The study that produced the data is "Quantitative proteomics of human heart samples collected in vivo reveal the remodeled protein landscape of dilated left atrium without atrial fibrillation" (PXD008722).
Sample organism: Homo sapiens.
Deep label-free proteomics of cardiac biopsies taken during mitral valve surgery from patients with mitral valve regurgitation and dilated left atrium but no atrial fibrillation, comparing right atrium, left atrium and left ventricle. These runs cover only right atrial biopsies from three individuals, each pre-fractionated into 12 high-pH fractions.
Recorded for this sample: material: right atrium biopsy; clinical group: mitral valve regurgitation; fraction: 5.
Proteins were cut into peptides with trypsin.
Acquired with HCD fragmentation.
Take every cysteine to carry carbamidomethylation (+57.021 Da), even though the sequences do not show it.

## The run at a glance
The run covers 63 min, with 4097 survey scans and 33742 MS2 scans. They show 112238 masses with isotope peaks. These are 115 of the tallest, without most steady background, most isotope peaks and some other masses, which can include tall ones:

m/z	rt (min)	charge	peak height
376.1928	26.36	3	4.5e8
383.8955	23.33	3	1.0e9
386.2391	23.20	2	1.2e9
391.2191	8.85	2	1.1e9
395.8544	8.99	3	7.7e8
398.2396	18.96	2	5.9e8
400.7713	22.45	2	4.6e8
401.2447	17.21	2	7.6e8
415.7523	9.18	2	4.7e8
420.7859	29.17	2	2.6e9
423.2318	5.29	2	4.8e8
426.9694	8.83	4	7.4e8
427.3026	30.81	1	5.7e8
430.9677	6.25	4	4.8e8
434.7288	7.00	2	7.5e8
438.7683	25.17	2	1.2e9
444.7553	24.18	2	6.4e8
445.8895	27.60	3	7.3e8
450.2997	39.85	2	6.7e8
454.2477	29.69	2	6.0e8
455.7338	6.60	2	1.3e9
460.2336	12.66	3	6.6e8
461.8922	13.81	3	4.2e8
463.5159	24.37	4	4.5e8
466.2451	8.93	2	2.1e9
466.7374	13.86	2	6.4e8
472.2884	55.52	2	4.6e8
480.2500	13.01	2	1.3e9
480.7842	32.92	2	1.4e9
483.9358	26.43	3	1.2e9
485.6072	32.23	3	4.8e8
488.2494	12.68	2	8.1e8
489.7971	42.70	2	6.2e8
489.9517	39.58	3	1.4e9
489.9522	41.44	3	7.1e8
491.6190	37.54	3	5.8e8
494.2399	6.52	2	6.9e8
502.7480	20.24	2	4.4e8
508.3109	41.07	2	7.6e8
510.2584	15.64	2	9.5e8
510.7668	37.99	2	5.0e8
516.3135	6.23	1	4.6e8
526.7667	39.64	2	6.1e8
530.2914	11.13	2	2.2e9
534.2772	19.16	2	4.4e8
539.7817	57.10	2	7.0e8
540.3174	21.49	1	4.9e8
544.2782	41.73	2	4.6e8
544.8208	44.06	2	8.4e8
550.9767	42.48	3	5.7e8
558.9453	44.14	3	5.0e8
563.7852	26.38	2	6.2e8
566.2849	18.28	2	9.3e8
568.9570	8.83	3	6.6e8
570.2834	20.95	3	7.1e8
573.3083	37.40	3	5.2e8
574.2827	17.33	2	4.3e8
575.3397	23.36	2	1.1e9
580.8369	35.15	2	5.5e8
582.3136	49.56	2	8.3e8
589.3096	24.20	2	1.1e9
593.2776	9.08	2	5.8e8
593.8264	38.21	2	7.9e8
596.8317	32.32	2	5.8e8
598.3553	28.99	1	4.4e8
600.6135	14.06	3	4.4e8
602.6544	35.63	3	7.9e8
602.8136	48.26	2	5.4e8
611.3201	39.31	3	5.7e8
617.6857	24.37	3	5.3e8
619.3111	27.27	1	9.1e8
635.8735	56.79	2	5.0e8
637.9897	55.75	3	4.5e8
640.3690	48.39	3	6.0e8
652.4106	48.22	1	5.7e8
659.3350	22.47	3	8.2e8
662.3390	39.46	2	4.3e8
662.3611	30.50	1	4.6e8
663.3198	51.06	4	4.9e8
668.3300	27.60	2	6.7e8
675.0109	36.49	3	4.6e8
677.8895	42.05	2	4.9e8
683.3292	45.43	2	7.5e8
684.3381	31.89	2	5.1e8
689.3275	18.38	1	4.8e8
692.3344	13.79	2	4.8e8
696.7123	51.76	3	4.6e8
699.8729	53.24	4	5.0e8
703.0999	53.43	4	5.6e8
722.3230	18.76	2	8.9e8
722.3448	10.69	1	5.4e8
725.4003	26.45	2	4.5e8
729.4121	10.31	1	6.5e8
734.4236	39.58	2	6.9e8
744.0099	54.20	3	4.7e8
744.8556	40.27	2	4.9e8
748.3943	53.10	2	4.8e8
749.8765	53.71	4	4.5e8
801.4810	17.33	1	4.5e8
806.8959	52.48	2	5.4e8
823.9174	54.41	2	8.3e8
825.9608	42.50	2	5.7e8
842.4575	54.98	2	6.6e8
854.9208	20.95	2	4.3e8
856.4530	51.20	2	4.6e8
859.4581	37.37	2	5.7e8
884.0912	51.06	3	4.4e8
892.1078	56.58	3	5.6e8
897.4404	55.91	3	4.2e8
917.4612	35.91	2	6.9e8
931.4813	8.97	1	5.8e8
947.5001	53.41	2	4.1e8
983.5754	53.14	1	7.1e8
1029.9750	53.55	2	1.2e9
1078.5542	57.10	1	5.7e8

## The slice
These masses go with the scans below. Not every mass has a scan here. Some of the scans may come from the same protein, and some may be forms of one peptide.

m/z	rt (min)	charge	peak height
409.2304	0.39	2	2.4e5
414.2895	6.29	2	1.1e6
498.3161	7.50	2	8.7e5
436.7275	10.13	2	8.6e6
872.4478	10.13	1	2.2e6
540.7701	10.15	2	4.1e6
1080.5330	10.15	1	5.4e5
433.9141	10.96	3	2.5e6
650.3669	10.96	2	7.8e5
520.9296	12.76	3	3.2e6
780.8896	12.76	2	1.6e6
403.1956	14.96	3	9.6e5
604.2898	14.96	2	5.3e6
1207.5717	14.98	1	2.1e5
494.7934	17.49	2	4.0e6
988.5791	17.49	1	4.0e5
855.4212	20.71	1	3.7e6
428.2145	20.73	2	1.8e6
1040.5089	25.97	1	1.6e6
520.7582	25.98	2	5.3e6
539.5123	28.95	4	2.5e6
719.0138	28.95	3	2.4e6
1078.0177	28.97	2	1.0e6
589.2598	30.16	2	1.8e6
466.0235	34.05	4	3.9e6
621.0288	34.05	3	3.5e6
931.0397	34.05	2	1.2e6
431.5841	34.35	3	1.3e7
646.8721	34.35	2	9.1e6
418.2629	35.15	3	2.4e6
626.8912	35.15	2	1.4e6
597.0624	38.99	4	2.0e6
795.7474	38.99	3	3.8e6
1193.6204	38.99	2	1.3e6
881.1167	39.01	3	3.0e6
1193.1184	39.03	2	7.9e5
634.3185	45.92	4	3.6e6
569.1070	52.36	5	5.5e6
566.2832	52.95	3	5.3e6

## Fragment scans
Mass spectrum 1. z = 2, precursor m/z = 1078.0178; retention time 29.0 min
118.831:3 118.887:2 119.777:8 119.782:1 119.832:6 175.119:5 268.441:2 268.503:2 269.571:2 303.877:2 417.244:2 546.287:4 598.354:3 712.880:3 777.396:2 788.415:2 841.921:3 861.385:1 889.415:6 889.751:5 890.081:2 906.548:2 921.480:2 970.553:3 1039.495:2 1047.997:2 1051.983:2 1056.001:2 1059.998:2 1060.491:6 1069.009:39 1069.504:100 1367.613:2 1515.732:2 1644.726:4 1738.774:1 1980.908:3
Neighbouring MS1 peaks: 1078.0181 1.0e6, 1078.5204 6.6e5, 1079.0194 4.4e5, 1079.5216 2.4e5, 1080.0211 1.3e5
Peptide matches:
* QSQEEETHRLEIEEIER, very likely
Protein: Titin (TTN, Q8WZ42)
Fragment assignments: 1069.504 -> precursor-17(2+) | 1069.009 -> precursor-18(2+) | 175.119 -> y1 | 546.287 -> y4 | 841.921 -> y13(2+) | 1980.908 -> b16 | 712.880 -> y11(2+) | 777.396 -> y12(2+) | 788.415 -> y6 | 417.244 -> y3 | 1367.613 -> b11 | 1738.774 -> b14 | 861.385 -> b14-17(2+)

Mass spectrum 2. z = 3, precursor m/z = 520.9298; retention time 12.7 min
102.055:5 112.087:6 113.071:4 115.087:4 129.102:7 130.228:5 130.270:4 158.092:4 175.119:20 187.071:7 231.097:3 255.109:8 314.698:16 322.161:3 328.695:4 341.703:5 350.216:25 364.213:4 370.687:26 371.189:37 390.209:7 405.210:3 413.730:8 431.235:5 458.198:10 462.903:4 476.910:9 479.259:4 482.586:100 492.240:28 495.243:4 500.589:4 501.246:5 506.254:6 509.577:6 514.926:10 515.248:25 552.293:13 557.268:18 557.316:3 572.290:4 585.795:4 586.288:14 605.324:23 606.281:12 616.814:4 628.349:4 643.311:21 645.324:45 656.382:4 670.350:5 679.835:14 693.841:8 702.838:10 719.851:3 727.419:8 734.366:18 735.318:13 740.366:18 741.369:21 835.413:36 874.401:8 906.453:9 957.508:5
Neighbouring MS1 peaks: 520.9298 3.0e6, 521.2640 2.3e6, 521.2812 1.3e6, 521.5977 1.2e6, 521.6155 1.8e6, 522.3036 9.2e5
Peptide matches:
* DRGEVIRESENTR, near certain
Protein: Titin (TTN, Q8WZ42)
Fragment assignments: 482.586 -> y12(3+) | 645.324 -> y11(2+) | 515.248 -> precursor-17(3+) | 643.311 -> b11(2+) | 175.119 -> y1 | 557.268 -> b5 | 586.288 -> b10(2+) | 552.293 -> y9(2+) | 606.281 -> y5 | 458.198 -> b4 | 514.926 -> precursor-18(3+) | 255.109 -> b2-17 | 874.401 -> y7-17 | 413.730 -> b7(2+) | 390.209 -> y3 | 112.087 -> R-17 immonium | 501.246 -> y4-18 | 102.055 -> E immonium | 670.350 -> b6 | 616.814 -> y10(2+) | 158.092 -> y1-17

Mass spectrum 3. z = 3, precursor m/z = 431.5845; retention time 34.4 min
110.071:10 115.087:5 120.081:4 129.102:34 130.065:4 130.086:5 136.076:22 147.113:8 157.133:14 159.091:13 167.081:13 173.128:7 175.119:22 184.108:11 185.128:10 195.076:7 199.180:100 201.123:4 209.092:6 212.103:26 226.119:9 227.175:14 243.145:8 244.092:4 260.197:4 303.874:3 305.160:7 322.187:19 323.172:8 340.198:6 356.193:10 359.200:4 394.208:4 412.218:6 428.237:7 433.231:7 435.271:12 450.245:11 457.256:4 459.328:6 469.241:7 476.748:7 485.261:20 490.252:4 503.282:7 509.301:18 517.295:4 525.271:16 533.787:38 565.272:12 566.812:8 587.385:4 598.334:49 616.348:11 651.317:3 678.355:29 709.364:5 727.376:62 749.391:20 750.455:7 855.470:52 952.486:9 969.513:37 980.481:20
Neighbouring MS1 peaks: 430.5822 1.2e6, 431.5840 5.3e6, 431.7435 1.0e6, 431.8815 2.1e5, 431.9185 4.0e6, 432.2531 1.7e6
Peptide matches:
* LIPNKEYIFR, near certain
Protein: Titin (TTN, Q8WZ42)
Fragment assignments: 199.180 -> a2 | 727.376 -> y5 | 855.470 -> y6 | 598.334 -> y4 | 533.787 -> y8(2+) | 969.513 -> y7 | 212.103 -> int. PN | 136.076 -> Y immonium | 175.119 -> y1 | 485.261 -> y7(2+) | 322.187 -> y2 | 525.271 -> y8-17(2+) | 227.175 -> b2 | 435.271 -> y3 | 184.108 -> int. PN-28 | 356.193 -> y8(3+) | 952.486 -> y7-17 | 243.145 -> int. NK | 469.241 -> int. PNKE | 305.160 -> y2-17 | 428.237 -> y6(2+) | 476.748 -> y7-17(2+) | 340.198 -> int. PNK | 709.364 -> y5-18 | 120.081 -> F immonium
Apparently also in the isolation window: IALDFQR (2+), giving 185.128 -> b2 | 450.245 -> y3 | 565.272 -> y4 | 678.355 -> y5 | 749.391 -> y6

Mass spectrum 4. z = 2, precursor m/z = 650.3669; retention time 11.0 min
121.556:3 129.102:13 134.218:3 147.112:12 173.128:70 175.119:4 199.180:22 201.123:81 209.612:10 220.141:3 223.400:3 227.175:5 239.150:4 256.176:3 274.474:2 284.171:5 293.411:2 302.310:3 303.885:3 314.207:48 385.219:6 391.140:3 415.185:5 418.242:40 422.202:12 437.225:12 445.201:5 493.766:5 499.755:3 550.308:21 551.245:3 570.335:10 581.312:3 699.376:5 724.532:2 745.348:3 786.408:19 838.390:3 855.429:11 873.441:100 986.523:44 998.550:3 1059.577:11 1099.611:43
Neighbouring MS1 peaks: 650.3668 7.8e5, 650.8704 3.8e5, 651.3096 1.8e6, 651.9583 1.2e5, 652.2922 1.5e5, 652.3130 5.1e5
Peptide matches:
* TVLISSEGKTHK, near certain
Protein: Titin (TTN, Q8WZ42)
Fragment assignments: 873.441 -> y8 | 201.123 -> b2 | 173.128 -> a2 | 314.207 -> b3 | 986.523 -> y9 | 1099.611 -> y10 | 199.180 -> int. LI-28 | 550.308 -> y10(2+) | 786.408 -> y7 | 129.102 -> y1-18 | 147.112 -> y1 | 437.225 -> y8(2+) | 855.429 -> y8-18 | 570.335 -> y5 | 385.219 -> y3 | 284.171 -> y2 | 493.766 -> y9(2+) | 227.175 -> int. LI | 699.376 -> y6 | 998.550 -> b10-18

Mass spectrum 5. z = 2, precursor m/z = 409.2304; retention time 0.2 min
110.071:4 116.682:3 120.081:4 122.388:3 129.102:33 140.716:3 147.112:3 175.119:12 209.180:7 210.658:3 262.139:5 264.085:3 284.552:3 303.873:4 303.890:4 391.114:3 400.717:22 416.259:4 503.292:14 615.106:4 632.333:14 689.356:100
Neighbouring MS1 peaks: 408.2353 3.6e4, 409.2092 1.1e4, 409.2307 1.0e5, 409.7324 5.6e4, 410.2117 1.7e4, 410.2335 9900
Peptide matches:
* KGESQLR, near certain
Protein: Titin (TTN, Q8WZ42)
Fragment assignments: 689.356 -> y6 | 400.717 -> precursor-17(2+) | 632.333 -> y5 | 503.292 -> y4 | 175.119 -> y1 | 416.259 -> y3

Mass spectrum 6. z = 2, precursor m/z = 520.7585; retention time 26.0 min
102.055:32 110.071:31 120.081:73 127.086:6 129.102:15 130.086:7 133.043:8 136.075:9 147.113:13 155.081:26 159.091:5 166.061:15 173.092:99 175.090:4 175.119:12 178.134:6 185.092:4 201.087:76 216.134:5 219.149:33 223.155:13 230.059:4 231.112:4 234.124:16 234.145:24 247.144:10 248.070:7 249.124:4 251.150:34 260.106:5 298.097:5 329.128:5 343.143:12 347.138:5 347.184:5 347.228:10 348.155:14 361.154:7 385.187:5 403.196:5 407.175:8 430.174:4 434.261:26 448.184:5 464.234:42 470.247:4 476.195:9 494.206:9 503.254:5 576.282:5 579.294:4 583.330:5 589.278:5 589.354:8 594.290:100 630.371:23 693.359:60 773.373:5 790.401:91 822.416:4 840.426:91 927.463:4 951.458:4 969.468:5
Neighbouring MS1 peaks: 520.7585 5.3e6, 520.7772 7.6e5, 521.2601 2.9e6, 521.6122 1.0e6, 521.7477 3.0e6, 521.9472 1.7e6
Peptide matches:
* AEFVCSISK, near certain
Protein: Titin (TTN, Q8WZ42)
Fragment assignments: 594.290 -> y5 | 173.092 -> a2 | 840.426 -> y7 | 201.087 -> b2 | 120.081 -> F immonium | 693.359 -> y6 | 219.149 -> int. FV-28 | 102.055 -> E immonium | 434.261 -> y4 | 234.145 -> y2 | 129.102 -> y1-18 | 348.155 -> b3 | 147.113 -> y1 | 343.143 -> int. CSI-18 | 247.144 -> int. FV | 347.228 -> y3 | 494.206 -> int. FVCS | 133.043 -> C(cam) immonium | 407.175 -> int. FVC | 361.154 -> int. CSI | 248.070 -> int. CS | 130.086 -> y1-17 | 329.128 -> int. VCS-18 | 576.282 -> y5-18 | 969.468 -> y8 | 347.138 -> int. VCS | 448.184 -> int. CSIS | 260.106 -> int. VC | 216.134 -> y2-18 | 347.184 -> y6(2+) | 951.458 -> y8-18 | 230.059 -> int. CS-18 | 822.416 -> y7-18

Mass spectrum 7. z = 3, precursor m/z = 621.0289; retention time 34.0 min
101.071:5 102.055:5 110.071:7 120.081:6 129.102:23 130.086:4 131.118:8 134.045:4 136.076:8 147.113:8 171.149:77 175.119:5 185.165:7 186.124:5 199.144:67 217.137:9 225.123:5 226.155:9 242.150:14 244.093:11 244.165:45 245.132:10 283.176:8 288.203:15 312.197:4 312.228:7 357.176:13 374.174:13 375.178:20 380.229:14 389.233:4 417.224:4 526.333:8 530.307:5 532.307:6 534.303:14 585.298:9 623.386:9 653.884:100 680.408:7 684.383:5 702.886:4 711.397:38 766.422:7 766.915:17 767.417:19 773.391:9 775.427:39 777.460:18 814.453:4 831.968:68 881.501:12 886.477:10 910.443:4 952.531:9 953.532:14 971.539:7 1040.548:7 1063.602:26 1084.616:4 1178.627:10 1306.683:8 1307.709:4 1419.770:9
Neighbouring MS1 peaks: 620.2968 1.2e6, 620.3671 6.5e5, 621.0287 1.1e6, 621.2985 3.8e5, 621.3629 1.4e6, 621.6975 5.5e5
Peptide matches:
* VVIQDPYRLPGPPGKPK, near certain
Protein: Titin (TTN, Q8WZ42)
Fragment assignments: 653.884 -> y12(2+) | 171.149 -> a2 | 831.968 -> y15(2+) | 199.144 -> b2 | 244.165 -> y2 | 775.427 -> y14(2+) | 711.397 -> y13(2+) | 129.102 -> y1-18 | 767.417 -> y14-17(2+) iso1 | 777.460 -> y8 | 766.915 -> y14-17(2+) | 242.150 -> int. IQ | 380.229 -> int. PPGK | 534.303 -> int. PGPPGK | 357.176 -> int. IQD | 881.501 -> y16(2+) | 244.093 -> int. QD | 226.155 -> y2-18 | 623.386 -> y6 | 136.076 -> Y immonium | 147.113 -> y1 | 283.176 -> int. PGK | 526.333 -> y5 | 680.408 -> y7 | 766.422 -> y14-18(2+) | 312.228 -> b3 | 530.307 -> int. PYRL | 101.071 -> Q immonium | 186.124 -> int. GK | 684.383 -> int. PYRLPG | 312.197 -> y6(2+) | 389.233 -> y8(2+) | 417.224 -> int. PYR | 702.886 -> y13-17(2+) | 130.086 -> y1-17 | 1084.616 -> b9

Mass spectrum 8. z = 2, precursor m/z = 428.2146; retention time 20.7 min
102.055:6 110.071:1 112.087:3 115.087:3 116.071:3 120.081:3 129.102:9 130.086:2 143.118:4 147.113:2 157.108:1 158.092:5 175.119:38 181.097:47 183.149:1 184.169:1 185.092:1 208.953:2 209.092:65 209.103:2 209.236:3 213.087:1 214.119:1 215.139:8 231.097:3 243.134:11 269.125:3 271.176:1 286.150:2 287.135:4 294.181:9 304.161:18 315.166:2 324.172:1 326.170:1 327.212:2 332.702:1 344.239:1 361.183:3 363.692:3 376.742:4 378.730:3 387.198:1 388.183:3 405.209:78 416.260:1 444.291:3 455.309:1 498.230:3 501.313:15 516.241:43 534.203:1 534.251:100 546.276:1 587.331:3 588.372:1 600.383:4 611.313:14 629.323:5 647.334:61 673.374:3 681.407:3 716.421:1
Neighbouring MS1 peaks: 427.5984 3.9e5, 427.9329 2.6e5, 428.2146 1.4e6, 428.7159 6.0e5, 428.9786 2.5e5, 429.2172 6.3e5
Peptide matches:
* (-17.03)-QPIETER, near certain
Protein: Titin (TTN, Q8WZ42)
Fragment assignments: 534.251 -> y4 | 405.209 -> y3 | 209.092 -> b2 | 647.334 -> y5 | 181.097 -> a2 | 516.241 -> y4-18 | 175.119 -> y1 | 304.161 -> y2 | 243.134 -> int. IE | 294.181 -> a3 | 215.139 -> int. IE-28 | 102.055 -> E immonium | 629.323 -> y5-18 | 158.092 -> y1-17 | 287.135 -> y2-17 | 231.097 -> int. ET | 112.087 -> R-17 immonium | 363.692 -> y6-18(2+) | 388.183 -> y3-17 | 315.166 -> y5-18(2+) | 286.150 -> y2-18 | 213.087 -> int. ET-18 | 387.198 -> y3-18 | 324.172 -> y5(2+) | 157.108 -> y1-18

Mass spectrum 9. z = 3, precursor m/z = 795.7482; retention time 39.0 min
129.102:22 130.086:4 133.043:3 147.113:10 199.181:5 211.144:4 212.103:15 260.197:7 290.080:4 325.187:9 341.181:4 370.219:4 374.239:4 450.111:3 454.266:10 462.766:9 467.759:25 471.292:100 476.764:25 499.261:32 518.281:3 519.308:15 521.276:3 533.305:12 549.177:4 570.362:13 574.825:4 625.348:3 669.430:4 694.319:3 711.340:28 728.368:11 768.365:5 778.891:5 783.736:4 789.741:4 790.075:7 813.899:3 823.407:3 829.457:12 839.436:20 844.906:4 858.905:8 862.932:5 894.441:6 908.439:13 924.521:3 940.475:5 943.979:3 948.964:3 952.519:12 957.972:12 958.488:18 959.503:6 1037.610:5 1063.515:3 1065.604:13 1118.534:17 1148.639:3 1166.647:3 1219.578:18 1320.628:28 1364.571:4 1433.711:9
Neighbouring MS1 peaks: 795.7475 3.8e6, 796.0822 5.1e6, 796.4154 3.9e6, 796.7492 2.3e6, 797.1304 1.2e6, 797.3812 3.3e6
Peptide matches:
* RVNEPDKLITTCECVVPNLK, near certain
Protein: Titin (TTN, Q8WZ42)
Fragment assignments: 471.292 -> y4 | 499.261 -> b4 | 711.340 -> b6 | 1320.628 -> y11 | 467.759 -> b8-18(2+) | 476.764 -> b8(2+) | 129.102 -> y1-18 | 839.436 -> b7 | 1219.578 -> y10 | 1118.534 -> y9 | 212.103 -> int. PN | 570.362 -> y5 | 1065.604 -> b9 | 908.439 -> b15(2+) | 952.519 -> b8 | 533.305 -> b9(2+) | 829.457 -> y7 | 957.972 -> b16(2+) | 454.266 -> y4-17 | 147.113 -> y1 | 1433.711 -> y12 | 325.187 -> int. PNL | 858.905 -> b14(2+) | 260.197 -> y2 | 790.075 -> precursor-17(3+) | 778.891 -> b13(2+) | 1037.610 -> a9 | 341.181 -> int. PDK | 574.825 -> b10-18(2+) | 370.219 -> b3 | 374.239 -> y3 | 130.086 -> y1-17 | 789.741 -> precursor-18(3+) | 669.430 -> y6 | 549.177 -> int. CECV | 290.080 -> int. CE | 133.043 -> C(cam) immonium | 1063.515 -> b18(2+) | 943.979 -> y16(2+) | 694.319 -> b6-17 | 1166.647 -> b10 | 948.964 -> b16-18(2+) | 625.348 -> b11-18(2+) | 450.111 -> int. CEC | 1148.639 -> b10-18 | 924.521 -> a8

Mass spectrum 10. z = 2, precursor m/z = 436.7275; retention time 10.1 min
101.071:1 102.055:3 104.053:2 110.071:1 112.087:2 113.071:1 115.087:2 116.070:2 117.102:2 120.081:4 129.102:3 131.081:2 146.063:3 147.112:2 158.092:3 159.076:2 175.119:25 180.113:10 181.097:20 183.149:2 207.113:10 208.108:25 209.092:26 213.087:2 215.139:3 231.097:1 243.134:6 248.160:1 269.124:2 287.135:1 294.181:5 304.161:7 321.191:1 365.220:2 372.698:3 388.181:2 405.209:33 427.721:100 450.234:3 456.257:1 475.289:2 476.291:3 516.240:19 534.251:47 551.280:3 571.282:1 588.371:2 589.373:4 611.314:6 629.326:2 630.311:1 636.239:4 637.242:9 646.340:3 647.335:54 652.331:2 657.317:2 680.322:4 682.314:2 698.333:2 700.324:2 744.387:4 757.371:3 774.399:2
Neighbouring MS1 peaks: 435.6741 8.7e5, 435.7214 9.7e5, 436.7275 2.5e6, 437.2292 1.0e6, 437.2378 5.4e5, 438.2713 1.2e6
Relative to scan 8, the neutral mass is about 17.03 Da heavier. Recurring here: that scan's y1, y2, y3, y4 and y5.
Peptide matches:
* QPIETER, near certain
Protein: Titin (TTN, Q8WZ42)
Fragment assignments: 427.721 -> precursor-18(2+) | 647.335 -> y5 | 534.251 -> y4 | 405.209 -> y3 | 209.092 -> b2-17 | 208.108 -> b2-18 | 175.119 -> y1 | 516.240 -> y4-18 | 304.161 -> y2 | 243.134 -> int. IE | 744.387 -> y6 | 680.322 -> b6-18 | 372.698 -> y6(2+) | 102.055 -> E immonium | 215.139 -> int. IE-28 | 158.092 -> y1-17 | 450.234 -> b4-18 | 551.280 -> b5-18 | 629.326 -> y5-18 | 388.181 -> y3-17 | 112.087 -> R-17 immonium | 698.333 -> b6 | 213.087 -> int. ET-18 | 287.135 -> y2-17 | 321.191 -> b3-18 | 231.097 -> int. ET | 630.311 -> y5-17 | 101.071 -> a1

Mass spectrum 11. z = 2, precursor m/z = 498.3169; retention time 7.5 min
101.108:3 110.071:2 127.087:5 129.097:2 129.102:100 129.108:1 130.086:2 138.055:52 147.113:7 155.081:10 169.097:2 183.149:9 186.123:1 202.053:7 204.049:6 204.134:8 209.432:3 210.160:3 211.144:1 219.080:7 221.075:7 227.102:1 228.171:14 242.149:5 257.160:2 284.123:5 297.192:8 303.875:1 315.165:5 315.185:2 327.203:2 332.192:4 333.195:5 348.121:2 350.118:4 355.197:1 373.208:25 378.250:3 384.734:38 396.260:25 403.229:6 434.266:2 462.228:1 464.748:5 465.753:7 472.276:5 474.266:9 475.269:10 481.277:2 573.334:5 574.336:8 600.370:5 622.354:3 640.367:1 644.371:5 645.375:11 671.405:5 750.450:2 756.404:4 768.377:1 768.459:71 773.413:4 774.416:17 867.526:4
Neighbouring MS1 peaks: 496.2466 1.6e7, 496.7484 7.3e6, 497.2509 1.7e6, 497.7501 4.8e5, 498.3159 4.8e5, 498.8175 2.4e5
Peptide matches:
* KVPAKVPEK, near certain
Protein: Titin (TTN, Q8WZ42)
Fragment assignments: 129.102 -> y1-18 | 768.459 -> y7 | 384.734 -> y7(2+) | 373.208 -> y3 | 396.260 -> b4 | 228.171 -> b2 | 297.192 -> int. PAK | 147.113 -> y1 | 671.405 -> y6 | 600.370 -> y5 | 472.276 -> y4 | 867.526 -> y8 | 378.250 -> b4-18 | 622.354 -> int. PAKVPE | 101.108 -> a1 | 210.160 -> b2-18 | 130.086 -> y1-17 | 750.450 -> y7-18 | 327.203 -> y6-18(2+) | 434.266 -> y8(2+) | 211.144 -> b2-17 | 355.197 -> y3-18

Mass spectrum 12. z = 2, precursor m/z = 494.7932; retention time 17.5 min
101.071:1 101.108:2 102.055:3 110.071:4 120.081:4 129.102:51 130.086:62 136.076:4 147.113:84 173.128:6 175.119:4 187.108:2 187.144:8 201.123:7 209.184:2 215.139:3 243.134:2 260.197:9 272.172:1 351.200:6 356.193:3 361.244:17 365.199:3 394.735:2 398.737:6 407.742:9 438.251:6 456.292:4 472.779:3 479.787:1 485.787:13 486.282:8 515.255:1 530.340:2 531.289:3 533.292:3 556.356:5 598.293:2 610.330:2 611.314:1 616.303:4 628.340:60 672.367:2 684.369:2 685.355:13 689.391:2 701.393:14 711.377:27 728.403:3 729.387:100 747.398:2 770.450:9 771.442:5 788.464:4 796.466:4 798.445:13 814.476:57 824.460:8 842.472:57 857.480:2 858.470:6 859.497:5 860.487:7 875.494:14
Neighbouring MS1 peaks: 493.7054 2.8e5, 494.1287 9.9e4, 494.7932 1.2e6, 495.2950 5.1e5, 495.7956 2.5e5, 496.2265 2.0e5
Peptide matches:
* LSVRGDTIK, near certain
Protein: Titin (TTN, Q8WZ42)
Fragment assignments: 729.387 -> b7 | 147.113 -> y1 | 130.086 -> y1-17 | 628.340 -> b6 | 842.472 -> b8 | 814.476 -> a8 | 129.102 -> y1-18 | 711.377 -> b7-18 | 361.244 -> y3 | 701.393 -> a7 | 875.494 -> y8 | 485.787 -> precursor-18(2+) | 770.450 -> y7-18 | 260.197 -> y2 | 824.460 -> b8-18 | 187.144 -> int. TI-28 | 486.282 -> precursor-17(2+) | 201.123 -> b2 | 173.128 -> a2 | 438.251 -> y8(2+) | 858.470 -> y8-17 | 771.442 -> y7-17 | 788.464 -> y7 | 456.292 -> b4 | 533.292 -> y5 | 215.139 -> int. TI | 365.199 -> b7(2+) | 356.193 -> b7-18(2+) | 689.391 -> y6 | 187.108 -> int. SV | 672.367 -> y6-17 | 610.330 -> b6-18 | 857.480 -> y8-18 | 101.108 -> K immonium | 394.735 -> y7(2+) | 611.314 -> b6-17

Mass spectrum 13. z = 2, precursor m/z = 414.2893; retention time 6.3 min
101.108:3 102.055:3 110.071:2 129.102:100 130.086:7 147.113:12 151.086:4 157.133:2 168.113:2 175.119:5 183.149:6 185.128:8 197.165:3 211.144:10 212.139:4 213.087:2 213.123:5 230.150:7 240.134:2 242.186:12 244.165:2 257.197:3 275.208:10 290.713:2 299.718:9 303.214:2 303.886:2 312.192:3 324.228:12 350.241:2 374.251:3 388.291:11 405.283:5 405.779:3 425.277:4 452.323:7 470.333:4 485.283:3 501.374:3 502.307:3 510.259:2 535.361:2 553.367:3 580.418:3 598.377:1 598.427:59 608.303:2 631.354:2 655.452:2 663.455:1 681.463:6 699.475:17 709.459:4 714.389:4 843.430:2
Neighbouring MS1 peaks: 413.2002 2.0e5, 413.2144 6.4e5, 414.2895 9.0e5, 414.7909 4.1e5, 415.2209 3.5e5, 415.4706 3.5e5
Peptide matches:
* KTPILKK, near certain
Protein: Titin (TTN, Q8WZ42)
Fragment assignments: 129.102 -> y1-18 | 598.427 -> y5 | 699.475 -> y6 | 147.113 -> y1 | 242.186 -> int. LK | 324.228 -> int. PIL | 388.291 -> y3 | 211.144 -> int. PI | 275.208 -> y2 | 299.718 -> y5(2+) | 130.086 -> y1-17 | 230.150 -> b2 | 452.323 -> int. PILK | 681.463 -> b6 | 183.149 -> int. PI-28 | 405.283 -> precursor-18(2+) | 213.123 -> b2-17 | 212.139 -> b2-18 | 425.277 -> int. TPIL | 257.197 -> y2-18 | 405.779 -> precursor-17(2+) | 312.192 -> int. TPI | 101.108 -> a1 | 501.374 -> y4 | 553.367 -> b5 | 535.361 -> b5-18 | 350.241 -> y6(2+) | 663.455 -> b6-18

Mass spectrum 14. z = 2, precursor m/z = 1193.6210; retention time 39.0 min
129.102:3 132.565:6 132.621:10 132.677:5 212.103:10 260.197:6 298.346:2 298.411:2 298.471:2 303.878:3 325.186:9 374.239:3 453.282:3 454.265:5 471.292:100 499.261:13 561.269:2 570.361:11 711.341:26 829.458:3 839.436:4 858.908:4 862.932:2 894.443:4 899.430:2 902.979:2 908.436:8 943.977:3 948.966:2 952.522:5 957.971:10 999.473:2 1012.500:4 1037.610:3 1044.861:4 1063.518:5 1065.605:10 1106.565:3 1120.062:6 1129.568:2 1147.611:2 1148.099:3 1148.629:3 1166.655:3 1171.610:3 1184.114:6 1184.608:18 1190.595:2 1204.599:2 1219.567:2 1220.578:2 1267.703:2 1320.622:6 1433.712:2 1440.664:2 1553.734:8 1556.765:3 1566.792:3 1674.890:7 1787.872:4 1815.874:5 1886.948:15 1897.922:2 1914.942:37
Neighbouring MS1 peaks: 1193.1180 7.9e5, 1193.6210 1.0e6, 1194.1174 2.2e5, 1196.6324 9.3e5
Peptide matches:
* RVNEPDKLITTCECVVPNLK isolated at M+1, near certain
Protein: Titin (TTN, Q8WZ42)
Fragment assignments: 471.292 -> y4 | 1914.942 -> b16 | 711.341 -> b6 | 1184.608 -> precursor-17(2+) | 1886.948 -> y16 | 499.261 -> b4 | 570.361 -> y5 | 1065.605 -> b9 | 212.103 -> int. PN | 957.971 -> b16(2+) | 325.186 -> int. PNL | 908.436 -> b15(2+) | 1674.890 -> y14 | 1184.114 -> precursor-18(2+) | 260.197 -> y2 | 1120.062 -> b19(2+) | 1320.622 -> y11 | 1815.874 -> b15 | 454.265 -> y4-17 | 952.522 -> b8 | 1063.518 -> b18(2+) | 839.436 -> b7 | 858.908 -> b14(2+) | 1787.872 -> a15 | 129.102 -> y1-18 | 1556.765 -> b13 | 1106.565 -> y19-17(2+) | 1148.629 -> b10-18 | 943.977 -> y16(2+) | 1166.655 -> b10 | 829.458 -> y7 | 374.239 -> y3 | 453.282 -> y4-18 | 1037.610 -> a9 | 948.966 -> b16-18(2+) | 1897.922 -> b16-17 | 1433.712 -> y12 | 1220.578 -> y10 iso1 | 1219.567 -> y10 | 1267.703 -> b11 | 899.430 -> b15-18(2+)

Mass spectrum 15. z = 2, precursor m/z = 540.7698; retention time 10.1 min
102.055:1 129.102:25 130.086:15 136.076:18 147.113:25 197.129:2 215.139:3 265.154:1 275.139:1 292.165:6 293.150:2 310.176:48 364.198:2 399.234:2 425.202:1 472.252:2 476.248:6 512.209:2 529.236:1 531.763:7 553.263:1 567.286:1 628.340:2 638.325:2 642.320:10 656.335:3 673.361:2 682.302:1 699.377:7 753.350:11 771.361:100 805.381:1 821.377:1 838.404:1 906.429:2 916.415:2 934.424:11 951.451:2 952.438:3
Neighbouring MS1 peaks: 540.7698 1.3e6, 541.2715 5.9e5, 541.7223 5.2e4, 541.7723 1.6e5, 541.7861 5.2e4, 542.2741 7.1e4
Peptide matches:
* EIREGADYK, near certain
Protein: Titin (TTN, Q8WZ42)
Fragment assignments: 771.361 -> b7 | 310.176 -> y2 | 129.102 -> y1-18 | 147.113 -> y1 | 136.076 -> Y immonium | 130.086 -> y1-17 | 753.350 -> b7-18 | 934.424 -> b8 | 531.763 -> precursor-18(2+) | 476.248 -> y8(2+) | 292.165 -> y2-18 | 215.139 -> a2 | 656.335 -> b6 | 293.150 -> b5(2+) | 399.234 -> b3 | 906.429 -> a8 | 638.325 -> b6-18 | 916.415 -> b8-18 | 628.340 -> a6 | 682.302 -> y6 | 821.377 -> y7-17 | 567.286 -> b5-18 | 838.404 -> y7 | 553.263 -> y5 | 425.202 -> y3 | 102.055 -> a1

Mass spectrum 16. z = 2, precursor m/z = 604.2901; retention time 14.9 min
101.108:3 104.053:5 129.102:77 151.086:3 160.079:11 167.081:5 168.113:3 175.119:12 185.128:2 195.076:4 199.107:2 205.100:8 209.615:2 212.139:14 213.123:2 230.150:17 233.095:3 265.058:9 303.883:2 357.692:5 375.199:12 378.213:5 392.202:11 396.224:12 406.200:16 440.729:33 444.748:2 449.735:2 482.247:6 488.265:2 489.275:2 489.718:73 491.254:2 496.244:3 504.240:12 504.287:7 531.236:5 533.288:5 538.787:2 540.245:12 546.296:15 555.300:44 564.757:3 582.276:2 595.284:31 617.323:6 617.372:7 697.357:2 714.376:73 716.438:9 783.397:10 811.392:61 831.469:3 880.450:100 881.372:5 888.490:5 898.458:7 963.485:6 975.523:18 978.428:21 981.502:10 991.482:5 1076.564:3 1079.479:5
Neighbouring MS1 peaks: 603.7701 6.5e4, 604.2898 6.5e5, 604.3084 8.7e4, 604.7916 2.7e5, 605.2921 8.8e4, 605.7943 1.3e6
Peptide matches:
* KTPS(+79.97)PIEAER, near certain
Protein: Titin (TTN, Q8WZ42)
Fragment assignments: 880.450 -> y8-98 | 489.718 -> y8(2+) | 714.376 -> y6 | 555.300 -> precursor-98(2+) | 440.729 -> y8-98(2+) | 595.284 -> precursor-18(2+) | 978.428 -> y8 | 230.150 -> b2 | 212.139 -> b2-18 | 375.199 -> y3 | 540.245 -> y9(2+) | 504.240 -> y4 | 396.224 -> b4-98 | 175.119 -> y1 | 392.202 -> y7-98(2+) | 981.502 -> y9-98 | 783.397 -> y7-98 | 265.058 -> int. PS(+79.97) | 617.323 -> y5 | 357.692 -> y6(2+) | 881.372 -> y7 | 531.236 -> y9-18(2+) | 1079.479 -> y9 | 101.108 -> a1 | 199.107 -> int. TP | 213.123 -> b2-17 | 697.357 -> y6-17 | 491.254 -> y9-98(2+)

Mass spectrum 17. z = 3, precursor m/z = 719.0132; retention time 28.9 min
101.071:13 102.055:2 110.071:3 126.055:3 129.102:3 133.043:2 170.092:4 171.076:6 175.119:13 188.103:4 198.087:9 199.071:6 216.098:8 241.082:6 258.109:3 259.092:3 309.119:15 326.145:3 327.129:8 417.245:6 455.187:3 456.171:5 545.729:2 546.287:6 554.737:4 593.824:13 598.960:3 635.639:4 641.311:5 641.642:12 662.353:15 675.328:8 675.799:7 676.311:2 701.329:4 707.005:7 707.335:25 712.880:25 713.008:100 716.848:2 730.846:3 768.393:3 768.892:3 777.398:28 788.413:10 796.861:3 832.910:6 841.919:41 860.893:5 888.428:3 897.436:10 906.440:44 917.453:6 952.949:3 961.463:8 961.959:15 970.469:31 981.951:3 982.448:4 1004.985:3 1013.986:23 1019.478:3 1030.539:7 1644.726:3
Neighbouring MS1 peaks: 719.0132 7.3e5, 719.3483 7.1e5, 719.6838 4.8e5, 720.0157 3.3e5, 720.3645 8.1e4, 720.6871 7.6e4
The same neutral mass as scan 1, at another charge and at about the same time. The peaks in common include that scan's y1, y3, y4, y6, y11(2+), y12(2+) and y13(2+).
Peptide matches:
* QSQEEETHRLEIEEIER, near certain
Protein: Titin (TTN, Q8WZ42)
Fragment assignments: 713.008 -> precursor-18(3+) | 906.440 -> y14(2+) | 841.919 -> y13(2+) | 970.469 -> y15(2+) | 777.398 -> y12(2+) | 712.880 -> y11(2+) | 1013.986 -> y16(2+) | 961.959 -> y15-17(2+) | 662.353 -> y10(2+) | 101.071 -> a1 | 593.824 -> y9(2+) | 175.119 -> y1 | 788.413 -> y6 | 897.436 -> y14-18(2+) | 198.087 -> b2-18 | 327.129 -> b3-17 | 675.328 -> y5 | 961.463 -> y15-18(2+) | 216.098 -> b2 | 1030.539 -> y8 | 675.799 -> b11-17(2+) | 417.245 -> y3 | 546.287 -> y4 | 832.910 -> y13-18(2+) | 917.453 -> y7 | 241.082 -> int. EE-18 | 199.071 -> b2-17 | 456.171 -> b4-17 | 860.893 -> b14-18(2+) | 188.103 -> a2 | 554.737 -> b9-17(2+) | 982.448 -> b16-17(2+) | 768.892 -> y12-17(2+) | 258.109 -> int. QE | 796.861 -> b13-17(2+) | 768.393 -> y12-18(2+) | 1004.985 -> y16-18(2+) | 110.071 -> H immonium | 259.092 -> int. EE | 326.145 -> b3-18 | 981.951 -> b16-18(2+) | 455.187 -> b4-18 | 102.055 -> E immonium

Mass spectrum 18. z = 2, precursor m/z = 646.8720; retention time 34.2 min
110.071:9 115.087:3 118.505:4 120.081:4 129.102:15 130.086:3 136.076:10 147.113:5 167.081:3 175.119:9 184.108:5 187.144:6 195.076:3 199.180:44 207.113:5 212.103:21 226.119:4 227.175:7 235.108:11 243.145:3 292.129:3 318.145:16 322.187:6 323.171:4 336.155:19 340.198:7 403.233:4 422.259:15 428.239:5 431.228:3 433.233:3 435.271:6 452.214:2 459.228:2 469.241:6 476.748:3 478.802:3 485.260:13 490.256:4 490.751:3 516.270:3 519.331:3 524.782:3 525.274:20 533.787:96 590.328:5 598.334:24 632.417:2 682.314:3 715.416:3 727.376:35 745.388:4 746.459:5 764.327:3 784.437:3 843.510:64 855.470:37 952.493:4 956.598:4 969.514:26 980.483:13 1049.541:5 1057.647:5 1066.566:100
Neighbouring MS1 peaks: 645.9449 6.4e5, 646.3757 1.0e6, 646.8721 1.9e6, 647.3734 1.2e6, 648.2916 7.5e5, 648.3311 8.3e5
The same neutral mass as scan 3, in a different charge state and at about the same time. Shared peaks include that scan's y3, y4, y5, y6, y6(2+), y7, y7(2+) and y8(2+).
Peptide matches:
* LIPNKEYIFR, near certain
Protein: Titin (TTN, Q8WZ42)
Fragment assignments: 1066.566 -> y8 | 533.787 -> y8(2+) | 199.180 -> a2 | 855.470 -> y6 | 727.376 -> y5 | 969.514 -> y7 | 598.334 -> y4 | 212.103 -> int. PN | 525.274 -> y8-17(2+) | 485.260 -> y7(2+) | 136.076 -> Y immonium | 175.119 -> y1 | 227.175 -> b2 | 340.198 -> int. PNK | 322.187 -> y2 | 435.271 -> y3 | 469.241 -> int. PNKE | 428.239 -> y6(2+) | 590.328 -> y9(2+) | 1049.541 -> y8-17 | 184.108 -> int. PN-28 | 120.081 -> F immonium | 952.493 -> y7-17 | 745.388 -> int. PNKEYI | 476.748 -> y7-17(2+) | 524.782 -> y8-18(2+) | 243.145 -> int. NK

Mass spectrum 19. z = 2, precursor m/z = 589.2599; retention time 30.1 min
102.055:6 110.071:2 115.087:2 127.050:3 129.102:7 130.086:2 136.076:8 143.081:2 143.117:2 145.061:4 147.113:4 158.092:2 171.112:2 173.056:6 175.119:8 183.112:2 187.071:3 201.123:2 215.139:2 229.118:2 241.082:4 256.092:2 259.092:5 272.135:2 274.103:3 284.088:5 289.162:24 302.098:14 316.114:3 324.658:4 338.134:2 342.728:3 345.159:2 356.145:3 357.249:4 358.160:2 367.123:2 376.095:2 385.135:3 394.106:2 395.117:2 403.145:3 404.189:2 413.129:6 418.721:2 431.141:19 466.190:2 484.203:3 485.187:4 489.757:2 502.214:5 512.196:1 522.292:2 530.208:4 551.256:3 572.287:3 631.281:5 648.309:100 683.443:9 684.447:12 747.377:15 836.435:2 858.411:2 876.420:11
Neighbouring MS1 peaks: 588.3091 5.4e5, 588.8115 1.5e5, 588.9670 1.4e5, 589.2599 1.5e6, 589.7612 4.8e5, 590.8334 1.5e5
Peptide matches:
* N(+0.98)GEEVPFDNR, near certain
Protein: Titin (TTN, Q8WZ42)
Fragment assignments: 648.309 -> y5 | 289.162 -> y2 | 431.141 -> b4 | 747.377 -> y6 | 302.098 -> b3 | 876.420 -> y7 | 175.119 -> y1 | 102.055 -> E immonium | 173.056 -> b2 | 413.129 -> b4-18 | 259.092 -> int. EE | 502.214 -> a5 | 284.088 -> b3-18 | 631.281 -> y5-17 | 324.658 -> y5(2+) | 530.208 -> b5 | 145.061 -> a2 | 241.082 -> int. EE-18 | 274.103 -> a3 | 403.145 -> a4 | 551.256 -> y4 | 316.114 -> int. GEE | 187.071 -> int. GE | 358.160 -> int. EEV | 201.123 -> int. EV-28 | 229.118 -> int. EV | 272.135 -> y2-17 | 858.411 -> y7-18 | 404.189 -> y3 | 158.092 -> y1-17 | 512.196 -> b5-18

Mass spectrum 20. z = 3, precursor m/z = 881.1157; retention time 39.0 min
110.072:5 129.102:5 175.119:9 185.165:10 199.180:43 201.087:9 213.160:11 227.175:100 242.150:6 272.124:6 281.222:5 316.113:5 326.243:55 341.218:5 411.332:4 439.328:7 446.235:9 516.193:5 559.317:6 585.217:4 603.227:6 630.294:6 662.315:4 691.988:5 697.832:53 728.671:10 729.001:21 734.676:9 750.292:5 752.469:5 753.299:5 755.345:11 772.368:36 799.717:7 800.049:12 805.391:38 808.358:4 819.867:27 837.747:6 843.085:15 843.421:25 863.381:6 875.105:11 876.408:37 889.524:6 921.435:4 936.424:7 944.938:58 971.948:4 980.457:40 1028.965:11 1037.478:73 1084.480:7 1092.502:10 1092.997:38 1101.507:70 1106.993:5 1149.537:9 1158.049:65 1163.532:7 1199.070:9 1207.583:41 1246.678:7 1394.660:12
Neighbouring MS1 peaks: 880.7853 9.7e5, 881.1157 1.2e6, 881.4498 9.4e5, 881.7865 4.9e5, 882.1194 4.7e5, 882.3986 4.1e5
Peptide matches:
* ILVIQNAHLEDAGNYNCRLPSSR isolated at M+1, near certain
Protein: Titin (TTN, Q8WZ42)
Fragment assignments: 227.175 -> b2 | 1037.478 -> y18(2+) | 1101.507 -> y19(2+) | 1158.049 -> y20(2+) | 944.938 -> y16(2+) | 326.243 -> b3 | 697.832 -> y12(2+) | 199.180 -> a2 | 1207.583 -> y21(2+) | 980.457 -> y17(2+) | 1092.997 -> y19-17(2+) | 805.391 -> y21(3+) | 876.408 -> y15(2+) | 772.368 -> y20(3+) | 819.867 -> y14(2+) | 843.421 -> y22(3+) iso1 | 843.085 -> y22(3+) | 1394.660 -> y12 | 1028.965 -> y18-17(2+) | 875.105 -> precursor-17(3+) | 755.345 -> y13(2+) | 213.160 -> int. LV | 1092.502 -> y19-18(2+) | 185.165 -> int. LV-28 | 1149.537 -> y20-17(2+) | 446.235 -> y4 | 1199.070 -> y21-17(2+) | 175.119 -> y1 | 1246.678 -> b11 | 439.328 -> b4 | 936.424 -> y16-17(2+) | 242.150 -> int. IQ | 889.524 -> b8 | 272.124 -> int. PSS | 559.317 -> y5 | 316.113 -> int. EDA | 752.469 -> b7 | 110.072 -> H immonium | 341.218 -> int. VIQ | 971.948 -> y17-17(2+) | 662.315 -> y11(2+) | 411.332 -> a4

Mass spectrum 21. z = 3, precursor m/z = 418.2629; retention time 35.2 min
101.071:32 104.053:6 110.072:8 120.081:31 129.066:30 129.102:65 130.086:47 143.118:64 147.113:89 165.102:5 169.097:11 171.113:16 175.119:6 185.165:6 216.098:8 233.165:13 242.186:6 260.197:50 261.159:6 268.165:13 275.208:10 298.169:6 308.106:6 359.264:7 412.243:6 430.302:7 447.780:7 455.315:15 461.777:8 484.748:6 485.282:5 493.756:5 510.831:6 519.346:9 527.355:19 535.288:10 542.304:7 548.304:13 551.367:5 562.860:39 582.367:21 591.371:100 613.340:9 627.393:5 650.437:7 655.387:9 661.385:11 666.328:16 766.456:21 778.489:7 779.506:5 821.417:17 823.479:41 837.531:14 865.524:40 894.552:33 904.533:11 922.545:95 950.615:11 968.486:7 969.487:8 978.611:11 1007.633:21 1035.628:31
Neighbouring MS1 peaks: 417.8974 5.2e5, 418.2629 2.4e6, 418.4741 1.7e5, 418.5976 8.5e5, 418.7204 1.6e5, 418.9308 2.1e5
Peptide matches:
* AGSQIRIPAVIK, near certain
Protein: Titin (TTN, Q8WZ42)
Fragment assignments: 591.371 -> y11(2+) | 147.113 -> y1 | 129.102 -> y1-18 | 143.118 -> int. AV-28 | 260.197 -> y2 | 130.086 -> y1-17 | 823.479 -> b8 | 562.860 -> y10(2+) | 101.071 -> a2 | 129.066 -> b2 | 582.367 -> y11-18(2+) | 527.355 -> y5 | 171.113 -> int. AV | 455.315 -> y8(2+) | 268.165 -> int. PAV | 169.097 -> int. PA | 613.340 -> b6 | 519.346 -> y9(2+) | 216.098 -> b3 | 359.264 -> y3 | 430.302 -> y4 | 510.831 -> y9-17(2+) | 412.243 -> b8(2+) | 242.186 -> y2-18 | 298.169 -> b6-18(2+) | 779.506 -> y7-17 | 485.282 -> int. SQIR

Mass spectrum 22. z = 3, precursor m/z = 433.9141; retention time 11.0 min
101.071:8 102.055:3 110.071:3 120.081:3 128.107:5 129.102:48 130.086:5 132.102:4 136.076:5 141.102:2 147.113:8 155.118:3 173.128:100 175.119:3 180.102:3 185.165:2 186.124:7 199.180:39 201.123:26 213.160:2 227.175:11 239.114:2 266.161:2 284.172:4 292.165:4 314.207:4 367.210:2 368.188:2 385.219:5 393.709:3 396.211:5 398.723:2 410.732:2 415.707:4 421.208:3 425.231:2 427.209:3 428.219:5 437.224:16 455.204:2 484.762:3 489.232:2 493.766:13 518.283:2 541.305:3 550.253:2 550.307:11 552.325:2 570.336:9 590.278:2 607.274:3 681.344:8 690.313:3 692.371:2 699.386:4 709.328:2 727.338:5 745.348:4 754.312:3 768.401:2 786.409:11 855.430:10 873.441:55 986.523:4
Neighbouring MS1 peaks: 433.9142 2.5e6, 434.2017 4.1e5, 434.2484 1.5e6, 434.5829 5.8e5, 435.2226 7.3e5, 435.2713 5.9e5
Same neutral mass as scan 4, at another charge and at about the same time. Shared peaks include scan 4's y3, y5, y7, y8, y8(2+), y9, y9(2+) and y10(2+).
Peptide matches:
* TVLISSEGKTHK, near certain
Protein: Titin (TTN, Q8WZ42)
Fragment assignments: 173.128 -> a2 | 873.441 -> y8 | 129.102 -> y1-18 | 199.180 -> int. LI-28 | 201.123 -> b2 | 437.224 -> y8(2+) | 493.766 -> y9(2+) | 550.307 -> y10(2+) | 786.409 -> y7 | 227.175 -> int. LI | 855.430 -> y8-18 | 570.336 -> y5 | 147.113 -> y1 | 186.124 -> int. GK | 130.086 -> y1-17 | 385.219 -> y3 | 428.219 -> y8-18(2+) | 986.523 -> y9 | 314.207 -> b3 | 284.172 -> y2 | 484.762 -> y9-18(2+) | 102.055 -> E immonium | 110.071 -> H immonium | 393.709 -> y7(2+) | 541.305 -> y10-18(2+) | 239.114 -> int. TH | 552.325 -> y5-18 | 266.161 -> y2-18 | 185.165 -> int. VL-28 | 768.401 -> y7-18 | 213.160 -> int. VL | 368.188 -> y3-17 | 367.210 -> y3-18

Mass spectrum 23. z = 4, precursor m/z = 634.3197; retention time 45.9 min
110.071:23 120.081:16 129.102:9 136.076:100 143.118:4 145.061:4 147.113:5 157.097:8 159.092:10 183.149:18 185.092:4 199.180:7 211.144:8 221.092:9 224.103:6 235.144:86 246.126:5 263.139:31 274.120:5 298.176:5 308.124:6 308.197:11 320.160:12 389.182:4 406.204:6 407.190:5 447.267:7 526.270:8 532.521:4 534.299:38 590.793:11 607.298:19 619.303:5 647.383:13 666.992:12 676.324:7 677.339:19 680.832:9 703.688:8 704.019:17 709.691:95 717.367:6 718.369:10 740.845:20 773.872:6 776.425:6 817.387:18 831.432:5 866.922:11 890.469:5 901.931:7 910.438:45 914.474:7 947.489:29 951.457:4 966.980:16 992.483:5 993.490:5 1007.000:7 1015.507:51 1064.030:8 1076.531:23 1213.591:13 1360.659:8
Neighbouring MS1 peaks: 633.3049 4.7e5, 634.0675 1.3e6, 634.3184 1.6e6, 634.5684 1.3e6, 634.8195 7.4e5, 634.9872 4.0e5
Peptide matches:
* VYGSPPISVSWFHEGNEISSGRK isolated at M+1, near certain
Protein: Titin (TTN, Q8WZ42)
Fragment assignments: 136.076 -> Y immonium | 709.691 -> y19(3+) | 235.144 -> a2 | 1015.507 -> y18(2+) | 910.438 -> y16(2+) | 534.299 -> y5 | 263.139 -> b2 | 947.489 -> y9 | 110.071 -> H immonium | 1076.531 -> y10 | 607.298 -> y11(2+) | 677.339 -> y18(3+) | 817.387 -> y14(2+) | 183.149 -> int. PI-28 | 966.980 -> y17(2+) | 120.081 -> F immonium | 647.383 -> y6 | 1213.591 -> y11 | 320.160 -> b3 | 308.197 -> int. PPI | 866.922 -> y15(2+) | 159.092 -> W immonium | 680.832 -> y12(2+) | 129.102 -> y1-18 | 221.092 -> int. YG | 1064.030 -> y19(2+) | 157.097 -> int. SP-28 | 211.144 -> int. PI | 1360.659 -> y12 | 901.931 -> y16-17(2+) | 1007.000 -> y18-17(2+) | 447.267 -> y4 | 308.124 -> int. YGS | 773.872 -> y13(2+) | 776.425 -> y7 | 298.176 -> int. PIS | 890.469 -> y8 | 147.113 -> y1 | 407.190 -> b4 | 274.120 -> int. SW | 185.092 -> int. SP | 145.061 -> int. GS | 389.182 -> b4-18

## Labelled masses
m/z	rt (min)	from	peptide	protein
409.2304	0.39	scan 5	KGESQLR	TTN
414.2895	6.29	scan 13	KTPILKK	TTN
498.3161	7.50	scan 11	KVPAKVPEK	TTN
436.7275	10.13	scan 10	QPIETER	TTN
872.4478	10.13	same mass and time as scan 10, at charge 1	QPIETER	TTN
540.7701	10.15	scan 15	EIREGADYK	TTN
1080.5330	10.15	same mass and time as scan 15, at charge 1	EIREGADYK	TTN
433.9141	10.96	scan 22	TVLISSEGKTHK	TTN
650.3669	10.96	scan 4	TVLISSEGKTHK	TTN
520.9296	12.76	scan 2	DRGEVIRESENTR	TTN
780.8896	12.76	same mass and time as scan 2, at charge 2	DRGEVIRESENTR	TTN
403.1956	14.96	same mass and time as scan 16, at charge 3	KTPS(+79.97)PIEAER	TTN
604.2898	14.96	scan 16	KTPS(+79.97)PIEAER	TTN
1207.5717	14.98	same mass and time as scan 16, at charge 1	KTPS(+79.97)PIEAER	TTN
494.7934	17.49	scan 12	LSVRGDTIK	TTN
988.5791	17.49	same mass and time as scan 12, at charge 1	LSVRGDTIK	TTN
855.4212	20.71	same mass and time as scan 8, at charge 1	(-17.03)-QPIETER	TTN
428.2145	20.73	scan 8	(-17.03)-QPIETER	TTN
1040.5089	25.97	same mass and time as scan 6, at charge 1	AEFVCSISK	TTN
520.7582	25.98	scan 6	AEFVCSISK	TTN
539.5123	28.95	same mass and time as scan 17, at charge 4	QSQEEETHRLEIEEIER	TTN
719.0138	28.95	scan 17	QSQEEETHRLEIEEIER	TTN
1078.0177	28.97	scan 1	QSQEEETHRLEIEEIER	TTN
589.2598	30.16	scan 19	N(+0.98)GEEVPFDNR	TTN
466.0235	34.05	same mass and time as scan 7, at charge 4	VVIQDPYRLPGPPGKPK	TTN
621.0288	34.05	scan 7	VVIQDPYRLPGPPGKPK	TTN
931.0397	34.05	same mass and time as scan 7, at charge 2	VVIQDPYRLPGPPGKPK	TTN
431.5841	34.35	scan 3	LIPNKEYIFR	TTN
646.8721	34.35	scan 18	LIPNKEYIFR	TTN
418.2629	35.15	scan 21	AGSQIRIPAVIK	TTN
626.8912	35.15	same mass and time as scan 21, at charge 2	AGSQIRIPAVIK	TTN
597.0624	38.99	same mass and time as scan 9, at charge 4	RVNEPDKLITTCECVVPNLK	TTN
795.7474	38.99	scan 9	RVNEPDKLITTCECVVPNLK	TTN
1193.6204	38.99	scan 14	RVNEPDKLITTCECVVPNLK isolated at M+1	TTN
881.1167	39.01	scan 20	ILVIQNAHLEDAGNYNCRLPSSR isolated at M+1	TTN
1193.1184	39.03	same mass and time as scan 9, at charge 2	RVNEPDKLITTCECVVPNLK	TTN
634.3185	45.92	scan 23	VYGSPPISVSWFHEGNEISSGRK isolated at M+1	TTN
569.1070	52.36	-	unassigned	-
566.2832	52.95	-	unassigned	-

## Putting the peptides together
- Scans 1, 2, 3, 4, 5, 6, 7, 8, 9, 10, 11, 12, 13, 14, 15, 16, 17, 18, 19, 20, 21, 22 and 23: 18 peptides of Titin (TTN, Q8WZ42). These scans cover residues 7514-7526, 8632-8654, 9490-9496, 9542-9558, 10091-10099, 12006-12015, 12545-12556, 13445-13467, 13496-13504, 13696-13705, 14774-14783, 15688-15694, 15992-16000, 16172-16178, 16328-16336, 16517-16533, 16680-16699 and 16751-16762 of its 34350 residues.